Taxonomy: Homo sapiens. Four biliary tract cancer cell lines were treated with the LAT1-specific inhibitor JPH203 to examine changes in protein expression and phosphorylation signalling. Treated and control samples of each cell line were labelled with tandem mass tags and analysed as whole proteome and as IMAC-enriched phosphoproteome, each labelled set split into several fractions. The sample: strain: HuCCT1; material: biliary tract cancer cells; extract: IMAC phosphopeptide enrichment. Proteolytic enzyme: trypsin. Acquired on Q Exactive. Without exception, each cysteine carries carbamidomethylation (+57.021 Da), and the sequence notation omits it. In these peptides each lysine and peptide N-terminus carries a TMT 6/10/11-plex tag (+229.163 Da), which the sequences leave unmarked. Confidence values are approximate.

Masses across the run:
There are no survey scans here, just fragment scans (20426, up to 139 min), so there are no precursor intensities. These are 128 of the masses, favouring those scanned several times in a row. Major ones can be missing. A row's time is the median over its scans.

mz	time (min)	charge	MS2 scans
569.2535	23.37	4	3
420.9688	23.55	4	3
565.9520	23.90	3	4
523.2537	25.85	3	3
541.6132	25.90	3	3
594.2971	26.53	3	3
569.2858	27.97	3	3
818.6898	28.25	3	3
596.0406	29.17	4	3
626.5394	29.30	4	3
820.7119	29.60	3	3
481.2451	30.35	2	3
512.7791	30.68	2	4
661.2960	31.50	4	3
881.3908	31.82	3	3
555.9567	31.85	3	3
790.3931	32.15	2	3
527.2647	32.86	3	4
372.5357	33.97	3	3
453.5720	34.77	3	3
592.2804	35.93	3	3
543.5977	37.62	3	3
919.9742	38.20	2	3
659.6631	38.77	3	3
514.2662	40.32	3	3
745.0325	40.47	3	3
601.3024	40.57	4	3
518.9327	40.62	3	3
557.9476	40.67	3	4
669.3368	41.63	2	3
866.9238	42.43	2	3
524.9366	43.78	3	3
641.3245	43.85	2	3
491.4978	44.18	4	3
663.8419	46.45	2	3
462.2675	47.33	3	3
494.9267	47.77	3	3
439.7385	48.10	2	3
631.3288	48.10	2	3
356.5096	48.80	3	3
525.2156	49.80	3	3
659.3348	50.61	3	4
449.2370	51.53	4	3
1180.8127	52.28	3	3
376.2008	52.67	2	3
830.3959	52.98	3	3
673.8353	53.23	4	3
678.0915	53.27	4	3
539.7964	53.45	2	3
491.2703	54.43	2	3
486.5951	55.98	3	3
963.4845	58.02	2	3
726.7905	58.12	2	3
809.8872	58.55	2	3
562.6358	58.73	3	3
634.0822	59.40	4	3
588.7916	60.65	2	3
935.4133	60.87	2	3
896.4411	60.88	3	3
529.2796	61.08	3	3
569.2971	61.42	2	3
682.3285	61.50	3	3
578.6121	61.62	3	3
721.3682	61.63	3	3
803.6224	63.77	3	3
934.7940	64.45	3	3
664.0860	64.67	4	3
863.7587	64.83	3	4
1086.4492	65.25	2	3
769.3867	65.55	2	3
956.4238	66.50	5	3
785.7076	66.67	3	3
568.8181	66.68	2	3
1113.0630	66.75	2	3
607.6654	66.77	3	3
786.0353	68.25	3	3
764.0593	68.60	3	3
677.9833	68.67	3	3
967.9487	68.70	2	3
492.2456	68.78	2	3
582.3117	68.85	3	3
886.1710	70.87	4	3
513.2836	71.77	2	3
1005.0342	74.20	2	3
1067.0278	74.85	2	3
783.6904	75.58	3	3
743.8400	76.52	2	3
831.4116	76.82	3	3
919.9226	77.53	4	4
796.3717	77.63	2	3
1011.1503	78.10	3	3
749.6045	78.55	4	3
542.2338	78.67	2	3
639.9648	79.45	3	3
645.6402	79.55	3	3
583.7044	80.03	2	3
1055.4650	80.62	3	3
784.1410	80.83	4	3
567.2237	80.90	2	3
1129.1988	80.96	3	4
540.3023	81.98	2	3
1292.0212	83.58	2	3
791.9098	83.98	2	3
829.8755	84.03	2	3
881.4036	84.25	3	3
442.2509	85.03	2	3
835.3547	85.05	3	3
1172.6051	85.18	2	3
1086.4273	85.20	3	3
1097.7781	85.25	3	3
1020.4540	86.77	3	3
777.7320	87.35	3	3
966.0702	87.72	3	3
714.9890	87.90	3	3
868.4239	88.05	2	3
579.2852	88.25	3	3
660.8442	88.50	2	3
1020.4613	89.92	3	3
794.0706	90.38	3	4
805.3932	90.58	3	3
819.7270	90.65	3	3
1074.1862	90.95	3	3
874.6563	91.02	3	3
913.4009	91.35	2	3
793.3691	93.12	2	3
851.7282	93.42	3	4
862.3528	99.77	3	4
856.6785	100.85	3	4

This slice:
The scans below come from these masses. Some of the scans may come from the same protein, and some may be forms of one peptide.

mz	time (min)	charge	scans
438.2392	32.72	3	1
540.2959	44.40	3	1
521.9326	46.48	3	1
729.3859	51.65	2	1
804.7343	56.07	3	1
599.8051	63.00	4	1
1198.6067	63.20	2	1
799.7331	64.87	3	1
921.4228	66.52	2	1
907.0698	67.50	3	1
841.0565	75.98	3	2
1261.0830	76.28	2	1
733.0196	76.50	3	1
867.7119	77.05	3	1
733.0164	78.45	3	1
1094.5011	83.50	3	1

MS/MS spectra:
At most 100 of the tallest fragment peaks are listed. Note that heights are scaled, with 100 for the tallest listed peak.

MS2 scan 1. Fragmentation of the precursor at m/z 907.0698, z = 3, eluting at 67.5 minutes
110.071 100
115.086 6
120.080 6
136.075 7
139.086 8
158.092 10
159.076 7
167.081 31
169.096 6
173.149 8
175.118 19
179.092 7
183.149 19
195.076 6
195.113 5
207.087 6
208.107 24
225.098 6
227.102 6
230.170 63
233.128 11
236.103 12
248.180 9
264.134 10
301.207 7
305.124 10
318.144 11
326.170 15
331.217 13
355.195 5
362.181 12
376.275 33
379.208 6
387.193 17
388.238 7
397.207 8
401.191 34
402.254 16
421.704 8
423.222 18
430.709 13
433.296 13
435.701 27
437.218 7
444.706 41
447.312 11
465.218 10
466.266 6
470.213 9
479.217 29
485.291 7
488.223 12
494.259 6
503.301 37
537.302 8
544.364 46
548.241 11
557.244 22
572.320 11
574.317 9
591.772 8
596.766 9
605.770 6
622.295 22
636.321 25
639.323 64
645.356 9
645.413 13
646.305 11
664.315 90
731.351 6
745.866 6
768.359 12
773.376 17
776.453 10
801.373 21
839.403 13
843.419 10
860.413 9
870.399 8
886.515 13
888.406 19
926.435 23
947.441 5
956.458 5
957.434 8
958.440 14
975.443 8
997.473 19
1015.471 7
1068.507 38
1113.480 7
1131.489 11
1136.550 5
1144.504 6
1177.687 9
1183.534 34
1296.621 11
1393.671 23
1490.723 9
Best match: TATCHSSSS[Phospho]PPIDAASAEPYGFR isolated at M+1 (prob. 55%) or TATCHS[Phospho]SSSPPIDAASAEPYGFR isolated at M+1 (prob. 20%) or TATCHSS[Phospho]SSPPIDAASAEPYGFR isolated at M+1 (prob. 10%) or TATCHSSS[Phospho]SPPIDAASAEPYGFR isolated at M+1 (prob. 10%)
From: Microtubule-associated protein 1B (MAP1B, P46821)
Fragment ions, taking the likeliest candidate: y1 (175.118) | y3 (379.208) | y5 (639.323) | y6 (768.359) | y7 (839.403) | y8 (926.435) | y9 (997.473) | y10 (1068.507) | y11 (1183.534) | y12 (1296.621) | y13 (1393.671) | y14 (1490.723) | y14^2 (745.866) | b1 (331.217) | b2 (402.254) | b3 (503.301) | y1-NH3 (158.092) | y3-NH3 (362.181) | y5-NH3 (622.295) | b3-H2O (485.291) | int. PYG (318.144) | int. PID (326.170) | int. PIDA (397.207) | int. PPID (423.222) | int. PPIDA (494.259) | imm(H) (110.071) | imm(F) (120.080) | imm(Y) (136.075) | cleaved tag (230.170)

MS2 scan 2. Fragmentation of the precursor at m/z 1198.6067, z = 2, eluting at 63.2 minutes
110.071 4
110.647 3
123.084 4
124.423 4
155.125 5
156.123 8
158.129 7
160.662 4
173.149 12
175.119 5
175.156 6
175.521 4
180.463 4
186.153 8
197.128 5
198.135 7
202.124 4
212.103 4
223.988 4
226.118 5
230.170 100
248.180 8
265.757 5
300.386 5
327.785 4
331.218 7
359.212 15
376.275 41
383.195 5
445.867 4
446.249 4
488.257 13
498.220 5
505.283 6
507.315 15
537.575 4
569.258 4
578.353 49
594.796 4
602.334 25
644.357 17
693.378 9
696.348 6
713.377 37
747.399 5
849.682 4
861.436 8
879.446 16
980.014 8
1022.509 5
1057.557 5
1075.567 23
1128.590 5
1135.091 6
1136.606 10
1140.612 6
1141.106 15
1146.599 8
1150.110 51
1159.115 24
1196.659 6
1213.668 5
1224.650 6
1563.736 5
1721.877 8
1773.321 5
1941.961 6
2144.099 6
Best match: EERS[Phospho]PQTLAPVGEDAMK (prob. 80%) or EERSPQT[Phospho]LAPVGEDAMK (prob. 10%)
From: Symplekin (SYMPK, Q92797)
Fragment ions, taking the likeliest candidate: y1 (376.275) | y2 (507.315) | y3 (578.353) | y4 (693.378) | y6 (879.446) | y8 (1075.567) | y9 (1146.599) | b1 (359.212) | b2 (488.257) | b3 (644.357) | y6-H2O (861.436) | y8-H2O (1057.557) | y9-H2O (1128.590) | b4-H3PO4 (713.377) | a1 (331.218) | int. PVGE (383.195) | int. PVGED (498.220) | int. PVGEDA (569.258) | cleaved tag (230.170)

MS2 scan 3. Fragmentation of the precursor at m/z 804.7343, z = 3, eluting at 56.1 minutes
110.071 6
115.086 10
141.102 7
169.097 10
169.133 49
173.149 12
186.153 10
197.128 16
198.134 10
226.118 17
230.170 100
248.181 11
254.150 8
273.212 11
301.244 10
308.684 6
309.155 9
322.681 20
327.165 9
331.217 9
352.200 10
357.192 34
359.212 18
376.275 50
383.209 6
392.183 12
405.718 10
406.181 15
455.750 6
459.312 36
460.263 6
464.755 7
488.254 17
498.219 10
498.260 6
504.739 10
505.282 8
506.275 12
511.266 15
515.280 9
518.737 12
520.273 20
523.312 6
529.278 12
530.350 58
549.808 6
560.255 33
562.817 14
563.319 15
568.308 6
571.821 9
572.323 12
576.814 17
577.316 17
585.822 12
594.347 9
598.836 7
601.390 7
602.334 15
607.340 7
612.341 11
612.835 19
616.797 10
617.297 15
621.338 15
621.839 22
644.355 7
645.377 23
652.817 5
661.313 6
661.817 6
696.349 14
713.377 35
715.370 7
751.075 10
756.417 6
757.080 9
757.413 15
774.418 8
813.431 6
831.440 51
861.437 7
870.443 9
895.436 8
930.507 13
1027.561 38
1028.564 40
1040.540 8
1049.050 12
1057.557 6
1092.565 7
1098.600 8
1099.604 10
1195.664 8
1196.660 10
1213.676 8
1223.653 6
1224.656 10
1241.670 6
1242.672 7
Best match: EERS[Phospho]PQTLAPVGEDAM[Oxidation]K (prob. 99%)
From: Symplekin (SYMPK, Q92797)
Fragment ions: y1 (376.275) | y2 (523.312) | y3 (594.347) | y6 (895.436) | b1 (359.212) | b2 (488.254) | b3 (644.355) | b3^2 (322.681) | b4^2 (406.181) | b6^2 (518.737) | y2-CH4SO (459.312) | y3-CH4SO (530.350) | y3-NH3 (577.316) | y4-CH4SO (645.377) | y5-CH4SO (774.418) | y6-CH4SO (831.440) | y7-CH4SO (930.507) | y8-CH4SO (1027.561) | y9-CH4SO (1098.600) | b4-H3PO4 (713.377) | b4-H3PO4^2 (357.192) | b5-H3PO4^2 (405.718) | b7-H3PO4^2 (520.273) | b7-H2O^2 (560.255) | b8-H3PO4^2 (576.814) | b8-H2O^2 (616.797) | b9-H3PO4 (1223.653) | a1 (331.217) | a2 (460.263) | int. PVG (254.150) | int. PQT-H2O (309.155) | int. PQT (327.165) | int. PVGED (498.219) | cleaved tag (230.170) | y8-CH4SO isotope (1028.564) | y9-CH4SO isotope (1099.604)

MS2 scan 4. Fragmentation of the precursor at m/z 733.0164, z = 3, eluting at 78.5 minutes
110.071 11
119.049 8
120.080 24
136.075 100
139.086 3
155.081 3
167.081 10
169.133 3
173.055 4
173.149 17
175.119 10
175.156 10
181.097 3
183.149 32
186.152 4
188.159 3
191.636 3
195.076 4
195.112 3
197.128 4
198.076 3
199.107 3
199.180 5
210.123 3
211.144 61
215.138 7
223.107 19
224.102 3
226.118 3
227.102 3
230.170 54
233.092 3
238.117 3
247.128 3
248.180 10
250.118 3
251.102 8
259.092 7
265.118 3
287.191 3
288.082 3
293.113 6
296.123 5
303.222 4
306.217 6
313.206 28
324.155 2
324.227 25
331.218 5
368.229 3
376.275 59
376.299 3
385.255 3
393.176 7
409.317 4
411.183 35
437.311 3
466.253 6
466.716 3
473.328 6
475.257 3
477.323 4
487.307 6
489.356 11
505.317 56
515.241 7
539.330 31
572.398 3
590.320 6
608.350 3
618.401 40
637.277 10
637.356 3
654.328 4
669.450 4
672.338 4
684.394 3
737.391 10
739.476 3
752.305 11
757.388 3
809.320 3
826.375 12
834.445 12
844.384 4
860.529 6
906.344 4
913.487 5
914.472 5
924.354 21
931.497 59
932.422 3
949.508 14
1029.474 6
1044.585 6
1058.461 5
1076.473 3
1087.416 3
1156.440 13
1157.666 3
Best match: T[Phospho]PEDGDYSYEIIEK (prob. 99%)
From: Microtubule-associated protein 1B (MAP1B, P46821)
Fragment ions: y1 (376.275) | y2 (505.317) | y3 (618.401) | y5 (860.529) | b1 (411.183) | b3 (637.277) | b4 (752.305) | b5 (809.320) | b6 (924.354) | b7 (1087.416) | y2-H2O (487.307) | b4-H3PO4 (654.328) | b6-H3PO4 (826.375) | b6-H2O (906.344) | b8-H3PO4 (1076.473) | b8-H2O (1156.440) | int. DGD (288.082) | imm(Y) (136.075) | cleaved tag (230.170)

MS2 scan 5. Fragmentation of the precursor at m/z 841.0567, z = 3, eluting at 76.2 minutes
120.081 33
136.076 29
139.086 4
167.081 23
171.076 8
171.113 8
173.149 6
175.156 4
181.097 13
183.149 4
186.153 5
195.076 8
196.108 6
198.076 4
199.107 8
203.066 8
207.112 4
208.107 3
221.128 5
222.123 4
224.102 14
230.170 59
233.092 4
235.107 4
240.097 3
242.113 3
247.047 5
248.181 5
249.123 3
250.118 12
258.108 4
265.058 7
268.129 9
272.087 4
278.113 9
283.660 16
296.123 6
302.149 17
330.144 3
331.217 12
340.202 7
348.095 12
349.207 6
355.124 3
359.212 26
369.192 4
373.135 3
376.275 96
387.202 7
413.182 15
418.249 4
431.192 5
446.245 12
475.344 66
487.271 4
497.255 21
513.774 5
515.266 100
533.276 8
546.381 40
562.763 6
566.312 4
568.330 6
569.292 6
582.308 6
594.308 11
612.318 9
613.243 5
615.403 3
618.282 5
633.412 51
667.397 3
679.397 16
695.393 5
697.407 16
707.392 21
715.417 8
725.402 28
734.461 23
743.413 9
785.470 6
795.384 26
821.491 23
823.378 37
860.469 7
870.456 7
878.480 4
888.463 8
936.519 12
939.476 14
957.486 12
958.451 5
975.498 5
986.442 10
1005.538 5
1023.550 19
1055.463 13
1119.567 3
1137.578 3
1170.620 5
Best match: ESS[Phospho]PLYS[Phospho]PTFSDSTSAVK (prob. 70%) or ESS[Phospho]PLYSPT[Phospho]FSDSTSAVK (prob. 25%)
From: Microtubule-associated protein 1B (MAP1B, P46821)
Fragment ions, taking the likeliest candidate: y1 (376.275) | y2 (475.344) | y3 (546.381) | y4 (633.412) | y5 (734.461) | y6 (821.491) | y7 (936.519) | y8 (1023.550) | y9 (1170.620) | b1 (359.212) | b2 (446.245) | b3 (613.243) | b5 (823.378) | b6 (986.442) | y4-H2O (615.403) | y8-H2O (1005.538) | b3-H3PO4 (515.266) | b4-H3PO4 (612.318) | b5-H3PO4 (725.402) | b6-H3PO4 (888.463) | b7-H3PO4 (1055.463) | a1 (331.217) | a2 (418.249) | a5 (795.384) | a6 (958.451) | int. AV (171.113) | int. PT-H2O (181.097) | int. PT (199.107) | int. SD (203.066) | int. FS-CO (207.112) | int. TF-CO (221.128) | int. FS (235.107) | int. S[Phospho]P-H2O (247.047) | int. TF (249.123) | int. S[Phospho]P (265.058) | imm(F) (120.081) | imm(Y) (136.076) | cleaved tag (230.170)

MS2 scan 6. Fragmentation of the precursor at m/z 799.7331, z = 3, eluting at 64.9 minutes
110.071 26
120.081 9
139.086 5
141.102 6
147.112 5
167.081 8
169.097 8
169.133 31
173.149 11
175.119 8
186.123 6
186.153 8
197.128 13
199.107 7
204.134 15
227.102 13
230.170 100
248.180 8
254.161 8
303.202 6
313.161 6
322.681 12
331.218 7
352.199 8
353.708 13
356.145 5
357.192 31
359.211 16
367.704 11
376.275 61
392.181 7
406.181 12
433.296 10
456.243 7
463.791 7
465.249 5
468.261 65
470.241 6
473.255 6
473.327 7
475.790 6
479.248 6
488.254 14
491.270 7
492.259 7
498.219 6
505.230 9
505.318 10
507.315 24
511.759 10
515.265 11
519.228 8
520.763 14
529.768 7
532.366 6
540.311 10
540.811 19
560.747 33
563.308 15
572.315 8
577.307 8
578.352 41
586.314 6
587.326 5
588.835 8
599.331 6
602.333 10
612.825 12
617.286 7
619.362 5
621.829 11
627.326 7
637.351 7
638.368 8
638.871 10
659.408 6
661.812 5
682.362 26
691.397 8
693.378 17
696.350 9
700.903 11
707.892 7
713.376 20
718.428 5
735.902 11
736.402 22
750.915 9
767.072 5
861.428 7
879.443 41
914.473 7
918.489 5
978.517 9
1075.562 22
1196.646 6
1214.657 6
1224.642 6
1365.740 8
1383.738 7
Compared with scan 3, this peptide measures about 15.00 Da lighter. Shared peaks include scan 3's b1, b2, b3^2 and y1.
Best match: EERSPQ[Deamidated]T[Phospho]LAPVGEDAMK (prob. 90%)
From: Symplekin (SYMPK, Q92797)
Fragment ions: y1 (376.275) | y2 (507.315) | y2^2 (254.161) | y3 (578.352) | y4 (693.378) | y6 (879.443) | y7 (978.517) | y8 (1075.562) | b1 (359.211) | b2 (488.254) | b3^2 (322.681) | b6^2 (479.248) | b9^2 (661.812) | y6-H2O (861.428) | y8-NH3^2 (529.768) | y10-NH3^2 (621.829) | b2-H2O (470.241) | b3-NH3 (627.326) | b4-H2O (713.376) | b4-H2O^2 (357.192) | b7-H3PO4^2 (520.763) | b7-H2O^2 (560.747) | b8-H3PO4^2 (577.307) | b8-H2O^2 (617.286) | b9-H3PO4 (1224.642) | b9-H3PO4^2 (612.825) | a1 (331.218) | parent-H3PO4^3 (767.072) | int. PVGED (498.219) | cleaved tag (230.170)

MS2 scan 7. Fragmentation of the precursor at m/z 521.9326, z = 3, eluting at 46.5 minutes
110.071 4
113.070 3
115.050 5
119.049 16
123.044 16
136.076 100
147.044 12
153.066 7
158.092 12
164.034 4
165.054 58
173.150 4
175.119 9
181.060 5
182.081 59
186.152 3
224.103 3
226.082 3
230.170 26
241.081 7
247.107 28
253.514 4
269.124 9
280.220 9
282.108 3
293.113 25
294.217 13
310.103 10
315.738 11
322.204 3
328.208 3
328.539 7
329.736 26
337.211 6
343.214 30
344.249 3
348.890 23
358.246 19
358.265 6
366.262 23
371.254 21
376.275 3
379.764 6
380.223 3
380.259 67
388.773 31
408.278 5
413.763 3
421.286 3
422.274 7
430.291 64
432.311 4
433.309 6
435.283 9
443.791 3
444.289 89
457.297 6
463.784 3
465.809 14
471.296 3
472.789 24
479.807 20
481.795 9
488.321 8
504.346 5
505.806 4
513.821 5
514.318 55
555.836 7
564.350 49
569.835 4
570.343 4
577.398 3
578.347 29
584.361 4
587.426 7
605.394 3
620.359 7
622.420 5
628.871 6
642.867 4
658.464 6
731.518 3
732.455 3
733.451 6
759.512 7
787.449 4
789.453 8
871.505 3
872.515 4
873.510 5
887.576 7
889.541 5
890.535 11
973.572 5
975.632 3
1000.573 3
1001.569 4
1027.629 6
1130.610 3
Best match: KATQAS[Phospho]QEY (prob. 99%)
From: Histone H2AX (H2AX, P16104)
Fragment ions: y1 (182.081) | b1 (587.426) | b1^2 (294.217) | b2 (658.464) | b2^2 (329.736) | b3 (759.512) | b3^2 (380.259) | b4 (887.576) | b4^2 (444.289) | b5^2 (479.807) | y2-H2O (293.113) | b3-H2O^2 (371.254) | b4-H2O^2 (435.283) | b5-NH3^2 (471.296) | b6-H3PO4 (1027.629) | b6-H3PO4^2 (514.318) | b7-H3PO4^2 (578.347) | b8-H3PO4^2 (642.867) | a3 (731.518) | imm(Y) (136.076) | cleaved tag (230.170)

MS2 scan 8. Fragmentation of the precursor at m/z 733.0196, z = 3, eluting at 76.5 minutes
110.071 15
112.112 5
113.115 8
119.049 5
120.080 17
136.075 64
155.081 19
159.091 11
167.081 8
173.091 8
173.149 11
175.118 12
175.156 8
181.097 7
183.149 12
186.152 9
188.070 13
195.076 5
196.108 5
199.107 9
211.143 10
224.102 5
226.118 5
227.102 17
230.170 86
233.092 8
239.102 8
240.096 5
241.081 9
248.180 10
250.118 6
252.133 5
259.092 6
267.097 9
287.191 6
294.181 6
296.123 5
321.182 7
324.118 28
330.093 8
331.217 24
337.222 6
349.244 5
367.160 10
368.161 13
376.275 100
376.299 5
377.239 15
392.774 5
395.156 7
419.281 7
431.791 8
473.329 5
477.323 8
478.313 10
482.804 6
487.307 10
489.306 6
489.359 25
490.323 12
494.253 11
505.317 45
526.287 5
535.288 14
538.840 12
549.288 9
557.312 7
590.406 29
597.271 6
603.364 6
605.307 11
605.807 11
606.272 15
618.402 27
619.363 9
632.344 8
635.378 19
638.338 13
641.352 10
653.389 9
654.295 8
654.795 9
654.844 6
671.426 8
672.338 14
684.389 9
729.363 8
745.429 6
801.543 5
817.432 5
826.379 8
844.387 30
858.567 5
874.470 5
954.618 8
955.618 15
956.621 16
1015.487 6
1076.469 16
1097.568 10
Same precursor as scan 4, but 2 min earlier. A modification may sit on another residue here, which would move the fragments between the two sites. Recurring here: scan 4's y1, y2 and y3.
Best match: TPEDGDYS[Phospho]YEIIEK (prob. 65%) or TPEDGDYSY[Phospho]EIIEK (prob. 25%) or TPEDGDY[Phospho]SYEIIEK (prob. 5%)
From: Microtubule-associated protein 1B (MAP1B, P46821)
Fragment ions, taking the likeliest candidate: y1 (376.275) | y2 (505.317) | y3 (618.402) | b1 (331.217) | b3 (557.312) | b4 (672.338) | b5 (729.363) | b6 (844.387) | y2-H2O (487.307) | b6-H2O (826.379) | b8-H3PO4 (1076.469) | imm(Y) (136.075) | cleaved tag (230.170)

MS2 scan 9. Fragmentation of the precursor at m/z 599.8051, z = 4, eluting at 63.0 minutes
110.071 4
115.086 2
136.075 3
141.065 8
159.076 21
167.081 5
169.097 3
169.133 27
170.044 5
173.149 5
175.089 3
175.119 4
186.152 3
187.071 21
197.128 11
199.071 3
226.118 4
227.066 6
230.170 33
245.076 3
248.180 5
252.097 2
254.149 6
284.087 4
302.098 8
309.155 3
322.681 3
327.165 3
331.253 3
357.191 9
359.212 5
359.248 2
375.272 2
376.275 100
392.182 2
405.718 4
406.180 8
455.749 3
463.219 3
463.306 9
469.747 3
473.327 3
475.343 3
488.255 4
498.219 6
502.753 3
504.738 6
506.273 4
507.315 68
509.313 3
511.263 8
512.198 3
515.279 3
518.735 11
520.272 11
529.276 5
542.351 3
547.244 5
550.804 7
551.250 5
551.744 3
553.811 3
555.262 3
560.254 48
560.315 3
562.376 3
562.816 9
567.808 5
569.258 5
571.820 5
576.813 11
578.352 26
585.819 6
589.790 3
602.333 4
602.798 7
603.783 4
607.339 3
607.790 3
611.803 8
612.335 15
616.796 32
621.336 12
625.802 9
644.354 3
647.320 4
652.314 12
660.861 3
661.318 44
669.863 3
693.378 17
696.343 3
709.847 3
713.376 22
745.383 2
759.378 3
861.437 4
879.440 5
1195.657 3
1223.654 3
Compared with scan 6, this peptide measures about 0.99 Da lighter. Shared peaks include scan 6's b1, b2, b3^2, y1, y2, y3, y4 and y6. Moved by the same mass, divided by the ion's charge: scan 6's b9^2 to 661.318.
Best match: EERS[Phospho]PQTLAPVGEDAMK (prob. 99%)
From: Symplekin (SYMPK, Q92797)
Fragment ions: y1 (376.275) | y2 (507.315) | y3 (578.352) | y4 (693.378) | y6 (879.440) | b1 (359.212) | b2 (488.255) | b3 (644.354) | b3^2 (322.681) | b4^2 (406.180) | b6^2 (518.735) | b7^2 (569.258) | b8^2 (625.802) | b9^2 (661.318) | b10^2 (709.847) | b11^2 (759.378) | y1-NH3 (359.248) | y6-H2O (861.437) | y8-H2O^2 (529.276) | y10-H2O^2 (621.336) | b4-H3PO4 (713.376) | b4-H3PO4^2 (357.191) | b5-H3PO4^2 (405.718) | b6-H3PO4^2 (469.747) | b7-H3PO4^2 (520.272) | b7-H2O^2 (560.254) | b8-H3PO4^2 (576.813) | b8-H2O^2 (616.796) | b9-H3PO4 (1223.654) | b9-H3PO4^2 (612.335) | b9-H2O^2 (652.314) | b10-H3PO4^2 (660.861) | int. GE-CO (159.076) | int. AP (169.097) | int. PV-CO (169.133) | int. GE (187.071) | int. PV (197.128) | int. PQ (226.118) | int. ED-H2O (227.066) | int. ED (245.076) | int. PVG (254.149) | int. GED-H2O (284.087) | int. GED (302.098) | int. PQT-H2O (309.155) | int. PQT (327.165) | int. PVGED (498.219) | cleaved tag (230.170)

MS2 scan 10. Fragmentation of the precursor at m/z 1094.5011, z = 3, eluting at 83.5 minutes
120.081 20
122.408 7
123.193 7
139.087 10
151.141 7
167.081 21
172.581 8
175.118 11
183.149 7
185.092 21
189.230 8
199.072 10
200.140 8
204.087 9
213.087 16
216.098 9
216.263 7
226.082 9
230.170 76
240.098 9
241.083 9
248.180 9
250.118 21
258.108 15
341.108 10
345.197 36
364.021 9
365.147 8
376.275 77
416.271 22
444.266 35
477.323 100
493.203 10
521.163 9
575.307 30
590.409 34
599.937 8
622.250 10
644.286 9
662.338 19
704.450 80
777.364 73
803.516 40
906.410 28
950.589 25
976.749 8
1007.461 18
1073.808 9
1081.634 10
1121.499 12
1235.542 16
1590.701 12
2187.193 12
Best match: DVMSDETNNEETES[Phospho]PSQEFVNITK (prob. 70%) or DVMSDETNNEETESPS[Phospho]QEFVNITK (prob. 15%) or DVMSDETNNEET[Phospho]ESPSQEFVNITK (prob. 10%)
From: Microtubule-associated protein 1B (MAP1B, P46821)
Fragment ions, taking the likeliest candidate: y1 (376.275) | y2 (477.323) | y3 (590.409) | y4 (704.450) | y5 (803.516) | y6 (950.589) | b1 (345.197) | b2 (444.266) | b3 (575.307) | b4 (662.338) | b5 (777.364) | b6 (906.410) | b7 (1007.461) | b8 (1121.499) | b9 (1235.542) | a2 (416.271) | int. PS-H2O (167.081) | int. PS (185.092) | int. TN (216.098) | int. QE-H2O (240.098) | int. QE (258.108) | imm(F) (120.081) | cleaved tag (230.170)

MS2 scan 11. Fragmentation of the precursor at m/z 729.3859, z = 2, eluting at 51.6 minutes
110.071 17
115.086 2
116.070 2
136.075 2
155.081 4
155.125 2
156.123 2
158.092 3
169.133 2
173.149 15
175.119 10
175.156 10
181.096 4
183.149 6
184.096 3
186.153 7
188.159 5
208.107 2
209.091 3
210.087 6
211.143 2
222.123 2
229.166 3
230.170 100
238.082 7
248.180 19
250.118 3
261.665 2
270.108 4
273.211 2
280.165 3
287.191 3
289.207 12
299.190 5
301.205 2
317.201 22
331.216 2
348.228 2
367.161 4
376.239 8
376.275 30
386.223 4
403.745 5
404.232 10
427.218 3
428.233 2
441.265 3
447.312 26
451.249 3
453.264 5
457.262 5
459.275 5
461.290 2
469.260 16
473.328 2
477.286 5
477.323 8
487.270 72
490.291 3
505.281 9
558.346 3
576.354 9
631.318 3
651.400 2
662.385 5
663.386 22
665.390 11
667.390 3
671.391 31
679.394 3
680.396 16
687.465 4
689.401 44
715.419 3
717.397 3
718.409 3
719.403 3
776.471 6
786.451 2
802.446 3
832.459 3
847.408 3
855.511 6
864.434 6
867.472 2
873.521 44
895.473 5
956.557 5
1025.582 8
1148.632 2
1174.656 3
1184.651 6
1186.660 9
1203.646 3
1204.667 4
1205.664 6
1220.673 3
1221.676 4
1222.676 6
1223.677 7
Best match: SST[Phospho]PLSEAK (prob. 99%)
From: Microtubule-associated protein 1B (MAP1B, P46821)
Fragment ions: y1 (376.275) | y2 (447.312) | y3 (576.354) | y4 (663.386) | y5 (776.471) | y6 (873.521) | b1 (317.201) | b2 (404.232) | y3-H2O (558.346) | y6-H2O (855.511) | y7-H3PO4 (956.557) | b2-H2O (386.223) | b3-H3PO4 (487.270) | a1 (289.207) | a2 (376.239) | parent-H3PO4^2 (680.396) | int. PLSE (427.218) | cleaved tag (230.170)

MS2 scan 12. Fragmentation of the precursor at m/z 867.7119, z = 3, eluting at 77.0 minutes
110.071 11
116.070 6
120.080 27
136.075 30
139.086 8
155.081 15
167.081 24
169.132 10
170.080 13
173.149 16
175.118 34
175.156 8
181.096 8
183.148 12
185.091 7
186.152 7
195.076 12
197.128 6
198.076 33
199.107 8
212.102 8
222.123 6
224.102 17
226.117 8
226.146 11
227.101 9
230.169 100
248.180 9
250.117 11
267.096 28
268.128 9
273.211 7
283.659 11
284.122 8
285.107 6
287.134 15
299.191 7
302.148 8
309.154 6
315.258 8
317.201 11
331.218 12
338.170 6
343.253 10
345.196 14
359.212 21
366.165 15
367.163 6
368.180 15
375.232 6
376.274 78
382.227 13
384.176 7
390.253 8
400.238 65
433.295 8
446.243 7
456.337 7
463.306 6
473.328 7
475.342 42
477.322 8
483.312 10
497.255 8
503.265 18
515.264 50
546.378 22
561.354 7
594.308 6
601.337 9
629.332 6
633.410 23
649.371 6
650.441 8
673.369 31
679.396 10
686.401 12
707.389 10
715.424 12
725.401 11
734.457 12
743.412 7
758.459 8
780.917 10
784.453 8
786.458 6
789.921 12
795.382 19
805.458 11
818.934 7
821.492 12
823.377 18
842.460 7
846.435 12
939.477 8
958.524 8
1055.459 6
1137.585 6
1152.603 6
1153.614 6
Best match: ESS[Phospho]PLYS[Phospho]PTFS[Phospho]DSTSAVK (prob. 65%) or ESS[Phospho]PLYS[Phospho]PT[Phospho]FSDSTSAVK (prob. 10%) or ESS[Phospho]PLY[Phospho]SPTFS[Phospho]DSTSAVK (prob. 5%) or another sequence or form (prob. 20%)
From: Microtubule-associated protein 1B (MAP1B, P46821)
Fragment ions, taking the likeliest candidate: y1 (376.274) | y2 (475.342) | y3 (546.378) | y4 (633.410) | y5 (734.457) | y6 (821.492) | b1 (359.212) | b2 (446.243) | b5 (823.377) | y9-H3PO4 (1152.603) | b3-H3PO4 (515.264) | b5-H3PO4 (725.401) | b7-H3PO4 (1055.459) | a1 (331.218) | a5 (795.382) | imm(F) (120.080) | imm(Y) (136.075) | cleaved tag (230.169) | y9-H3PO4 isotope (1153.614)

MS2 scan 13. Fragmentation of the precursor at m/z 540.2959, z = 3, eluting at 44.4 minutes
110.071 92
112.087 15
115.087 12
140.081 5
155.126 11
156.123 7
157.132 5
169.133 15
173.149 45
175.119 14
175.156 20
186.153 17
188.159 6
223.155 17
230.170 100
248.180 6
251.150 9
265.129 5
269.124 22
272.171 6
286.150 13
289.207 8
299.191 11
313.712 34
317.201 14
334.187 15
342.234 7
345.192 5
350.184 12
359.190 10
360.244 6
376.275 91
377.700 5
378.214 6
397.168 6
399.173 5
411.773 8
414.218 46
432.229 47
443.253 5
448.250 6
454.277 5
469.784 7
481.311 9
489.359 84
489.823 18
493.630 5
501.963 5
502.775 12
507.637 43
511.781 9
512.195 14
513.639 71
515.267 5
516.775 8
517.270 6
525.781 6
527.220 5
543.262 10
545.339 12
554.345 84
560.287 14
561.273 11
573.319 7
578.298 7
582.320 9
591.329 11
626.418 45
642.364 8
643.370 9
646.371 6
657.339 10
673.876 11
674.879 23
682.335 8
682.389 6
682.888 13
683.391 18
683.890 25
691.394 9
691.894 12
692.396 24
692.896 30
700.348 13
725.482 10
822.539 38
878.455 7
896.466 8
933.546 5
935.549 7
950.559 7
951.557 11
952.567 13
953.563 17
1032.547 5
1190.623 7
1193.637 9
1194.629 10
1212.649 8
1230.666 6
Best match: S[Phospho]DERPVHIK (prob. 99%)
From: E3 ubiquitin-protein ligase TRIM33 (TRIM33, Q9UPN9)
Fragment ions: y1 (376.275) | y2 (489.359) | y3 (626.418) | y3^2 (313.712) | y4 (725.482) | y5 (822.539) | y5^2 (411.773) | y6^2 (489.823) | y7^2 (554.345) | b1 (397.168) | b2 (512.195) | b4^2 (399.173) | y6-NH3^2 (481.311) | y7-H2O^2 (545.339) | b2-H3PO4 (414.218) | b3-H3PO4 (543.262) | b4-H3PO4^2 (350.184) | b7-H3PO4 (1032.547) | b7-H3PO4^2 (516.775) | b8-H3PO4^2 (573.319) | parent-H3PO4^3 (507.637) | int. HI-CO (223.155) | int. HI (251.150) | int. ER (286.150) | int. PVH (334.187) | imm(H) (110.071) | imm(R-NH3) (112.087) | cleaved tag (230.170)

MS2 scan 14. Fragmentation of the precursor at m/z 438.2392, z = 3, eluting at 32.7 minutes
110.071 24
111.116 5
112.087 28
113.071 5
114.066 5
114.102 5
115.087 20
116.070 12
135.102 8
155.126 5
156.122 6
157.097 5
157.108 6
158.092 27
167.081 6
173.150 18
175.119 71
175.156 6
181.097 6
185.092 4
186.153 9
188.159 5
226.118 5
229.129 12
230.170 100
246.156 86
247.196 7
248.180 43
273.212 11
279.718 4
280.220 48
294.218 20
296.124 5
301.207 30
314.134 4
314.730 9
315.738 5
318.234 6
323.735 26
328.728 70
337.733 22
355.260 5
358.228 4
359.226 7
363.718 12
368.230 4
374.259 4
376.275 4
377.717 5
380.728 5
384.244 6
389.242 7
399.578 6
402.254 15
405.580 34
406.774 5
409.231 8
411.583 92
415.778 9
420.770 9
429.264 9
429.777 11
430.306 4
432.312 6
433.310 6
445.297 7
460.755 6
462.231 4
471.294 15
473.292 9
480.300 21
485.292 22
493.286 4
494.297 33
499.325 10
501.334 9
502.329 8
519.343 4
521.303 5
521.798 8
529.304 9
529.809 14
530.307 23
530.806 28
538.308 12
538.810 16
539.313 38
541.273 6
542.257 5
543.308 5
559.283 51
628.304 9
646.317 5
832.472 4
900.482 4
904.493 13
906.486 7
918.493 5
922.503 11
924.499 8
Best match: KS[Phospho]PSEAR (prob. 99%)
From: Microtubule-associated protein 1B (MAP1B, P46821)
Fragment ions: y1 (175.119) | y2 (246.156) | y4 (462.231) | y5 (559.283) | b1^2 (294.218) | b2^2 (377.717) | y1-H2O (157.108) | y1-NH3 (158.092) | y2-NH3 (229.129) | y5-H2O (541.273) | y5-NH3 (542.257) | y6-H3PO4 (628.304) | b2-H3PO4^2 (328.728) | b4-H3PO4^2 (420.770) | b4-H2O^2 (460.755) | b5-H3PO4^2 (485.292) | parent-H3PO4^3 (405.580) | int. PSE-H2O (296.124) | int. PSE (314.134) | imm(R-NH3) (112.087) | cleaved tag (230.170)

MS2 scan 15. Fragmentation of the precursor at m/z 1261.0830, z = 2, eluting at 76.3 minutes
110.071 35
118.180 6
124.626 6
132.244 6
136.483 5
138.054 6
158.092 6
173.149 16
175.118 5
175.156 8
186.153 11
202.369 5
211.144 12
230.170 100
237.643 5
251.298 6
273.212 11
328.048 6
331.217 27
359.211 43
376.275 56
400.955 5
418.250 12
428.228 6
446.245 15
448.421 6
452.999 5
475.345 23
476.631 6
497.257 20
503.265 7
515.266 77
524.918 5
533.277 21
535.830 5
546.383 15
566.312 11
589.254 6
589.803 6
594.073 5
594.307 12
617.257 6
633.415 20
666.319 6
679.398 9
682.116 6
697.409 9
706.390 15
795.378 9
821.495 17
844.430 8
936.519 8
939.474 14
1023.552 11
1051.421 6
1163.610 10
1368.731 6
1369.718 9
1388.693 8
Best match: ESSPLY[Phospho]S[Phospho]PTFSDSTSAVK (prob. 80%) or ESS[Phospho]PLYS[Phospho]PTFSDSTSAVK (prob. 10%)
From: Microtubule-associated protein 1B (MAP1B, P46821)
Fragment ions, taking the likeliest candidate: y1 (376.275) | y2 (475.345) | y3 (546.383) | y4 (633.415) | y6 (821.495) | y7 (936.519) | y8 (1023.552) | y11 (1368.731) | b1 (359.211) | b2 (446.245) | b3 (533.277) | b2-H2O (428.228) | b3-H2O (515.266) | a1 (331.217) | a2 (418.250) | int. PL (211.144) | cleaved tag (230.170)

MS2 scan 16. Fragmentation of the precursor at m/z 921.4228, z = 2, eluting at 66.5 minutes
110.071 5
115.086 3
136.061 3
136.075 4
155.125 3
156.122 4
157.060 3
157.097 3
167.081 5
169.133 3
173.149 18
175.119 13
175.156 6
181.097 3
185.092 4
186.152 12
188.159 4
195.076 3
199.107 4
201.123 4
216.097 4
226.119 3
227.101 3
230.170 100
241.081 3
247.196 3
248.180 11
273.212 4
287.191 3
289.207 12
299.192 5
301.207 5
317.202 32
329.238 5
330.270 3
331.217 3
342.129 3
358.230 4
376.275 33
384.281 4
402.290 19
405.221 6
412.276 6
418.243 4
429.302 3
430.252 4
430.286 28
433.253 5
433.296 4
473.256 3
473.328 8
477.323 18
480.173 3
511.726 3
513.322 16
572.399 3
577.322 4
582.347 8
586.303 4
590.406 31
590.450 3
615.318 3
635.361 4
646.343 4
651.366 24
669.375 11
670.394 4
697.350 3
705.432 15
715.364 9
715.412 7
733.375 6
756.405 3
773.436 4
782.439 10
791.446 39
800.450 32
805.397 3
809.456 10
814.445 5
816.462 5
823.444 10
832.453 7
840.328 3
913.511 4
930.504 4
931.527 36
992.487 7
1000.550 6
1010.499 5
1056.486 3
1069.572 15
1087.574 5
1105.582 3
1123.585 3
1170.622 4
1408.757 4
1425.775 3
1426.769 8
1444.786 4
Best match: SLM[Oxidation]S[Phospho]S[Phospho]PEDLTK (prob. 99%)
From: Microtubule-associated protein 1B (MAP1B, P46821)
Fragment ions: y1 (376.275) | y2 (477.323) | y3 (590.406) | y4 (705.432) | y6 (931.527) | b1 (317.202) | b2 (430.286) | b3 (577.322) | y3-H2O (572.399) | y5-H2O (816.462) | y6-H2O (913.511) | y7-H3PO4 (1000.550) | b2-H2O (412.276) | b3-CH4SO (513.322) | b4-H3PO4 (646.343) | a1 (289.207) | a2 (402.290) | int. PED (342.129) | cleaved tag (230.170)

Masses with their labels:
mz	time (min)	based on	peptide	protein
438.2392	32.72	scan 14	KS[Phospho]PSEAR	MAP1B
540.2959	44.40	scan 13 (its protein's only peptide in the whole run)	S[Phospho]DERPVHIK	TRIM33 (rests on one peptide)
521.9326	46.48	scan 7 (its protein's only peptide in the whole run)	KATQAS[Phospho]QEY	H2AX (rests on one peptide)
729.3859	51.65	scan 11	SST[Phospho]PLSEAK	MAP1B
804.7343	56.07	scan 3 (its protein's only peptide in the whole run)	EERS[Phospho]PQTLAPVGEDAM[Oxidation]K	SYMPK (rests on one peptide)
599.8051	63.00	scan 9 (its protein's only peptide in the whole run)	EERS[Phospho]PQTLAPVGEDAMK	SYMPK (rests on one peptide)
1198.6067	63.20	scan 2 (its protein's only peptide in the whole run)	EERS[Phospho]PQTLAPVGEDAMK (site uncertain)	SYMPK (rests on one peptide)
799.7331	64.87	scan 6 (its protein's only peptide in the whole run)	EERSPQ[Deamidated]T[Phospho]LAPVGEDAMK	SYMPK (rests on one peptide)
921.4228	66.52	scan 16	SLM[Oxidation]S[Phospho]S[Phospho]PEDLTK	MAP1B
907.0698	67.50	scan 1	TATCHSSSS[Phospho]PPIDAASAEPYGFR isolated at M+1 (site uncertain)	MAP1B
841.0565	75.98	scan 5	ESS[Phospho]PLYS[Phospho]PTFSDSTSAVK (site uncertain)	MAP1B
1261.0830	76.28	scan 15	ESSPLY[Phospho]S[Phospho]PTFSDSTSAVK (site uncertain)	MAP1B
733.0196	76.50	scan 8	TPEDGDYS[Phospho]YEIIEK (site uncertain)	MAP1B
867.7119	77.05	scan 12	ESS[Phospho]PLYS[Phospho]PTFS[Phospho]DSTSAVK (site uncertain)	MAP1B
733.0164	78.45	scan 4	T[Phospho]PEDGDYSYEIIEK	MAP1B
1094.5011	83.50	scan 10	DVMSDETNNEETES[Phospho]PSQEFVNITK (site uncertain)	MAP1B

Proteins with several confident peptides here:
- Scans 1, 4, 5, 8, 10, 11, 12, 14, 15 and 16: 7 peptides of Microtubule-associated protein 1B (MAP1B, P46821). These scans cover residues 742-750, 828-838, 1141-1164, 1791-1808, 1811-1833, 1932-1945 and 2071-2077 of its 2468 residues.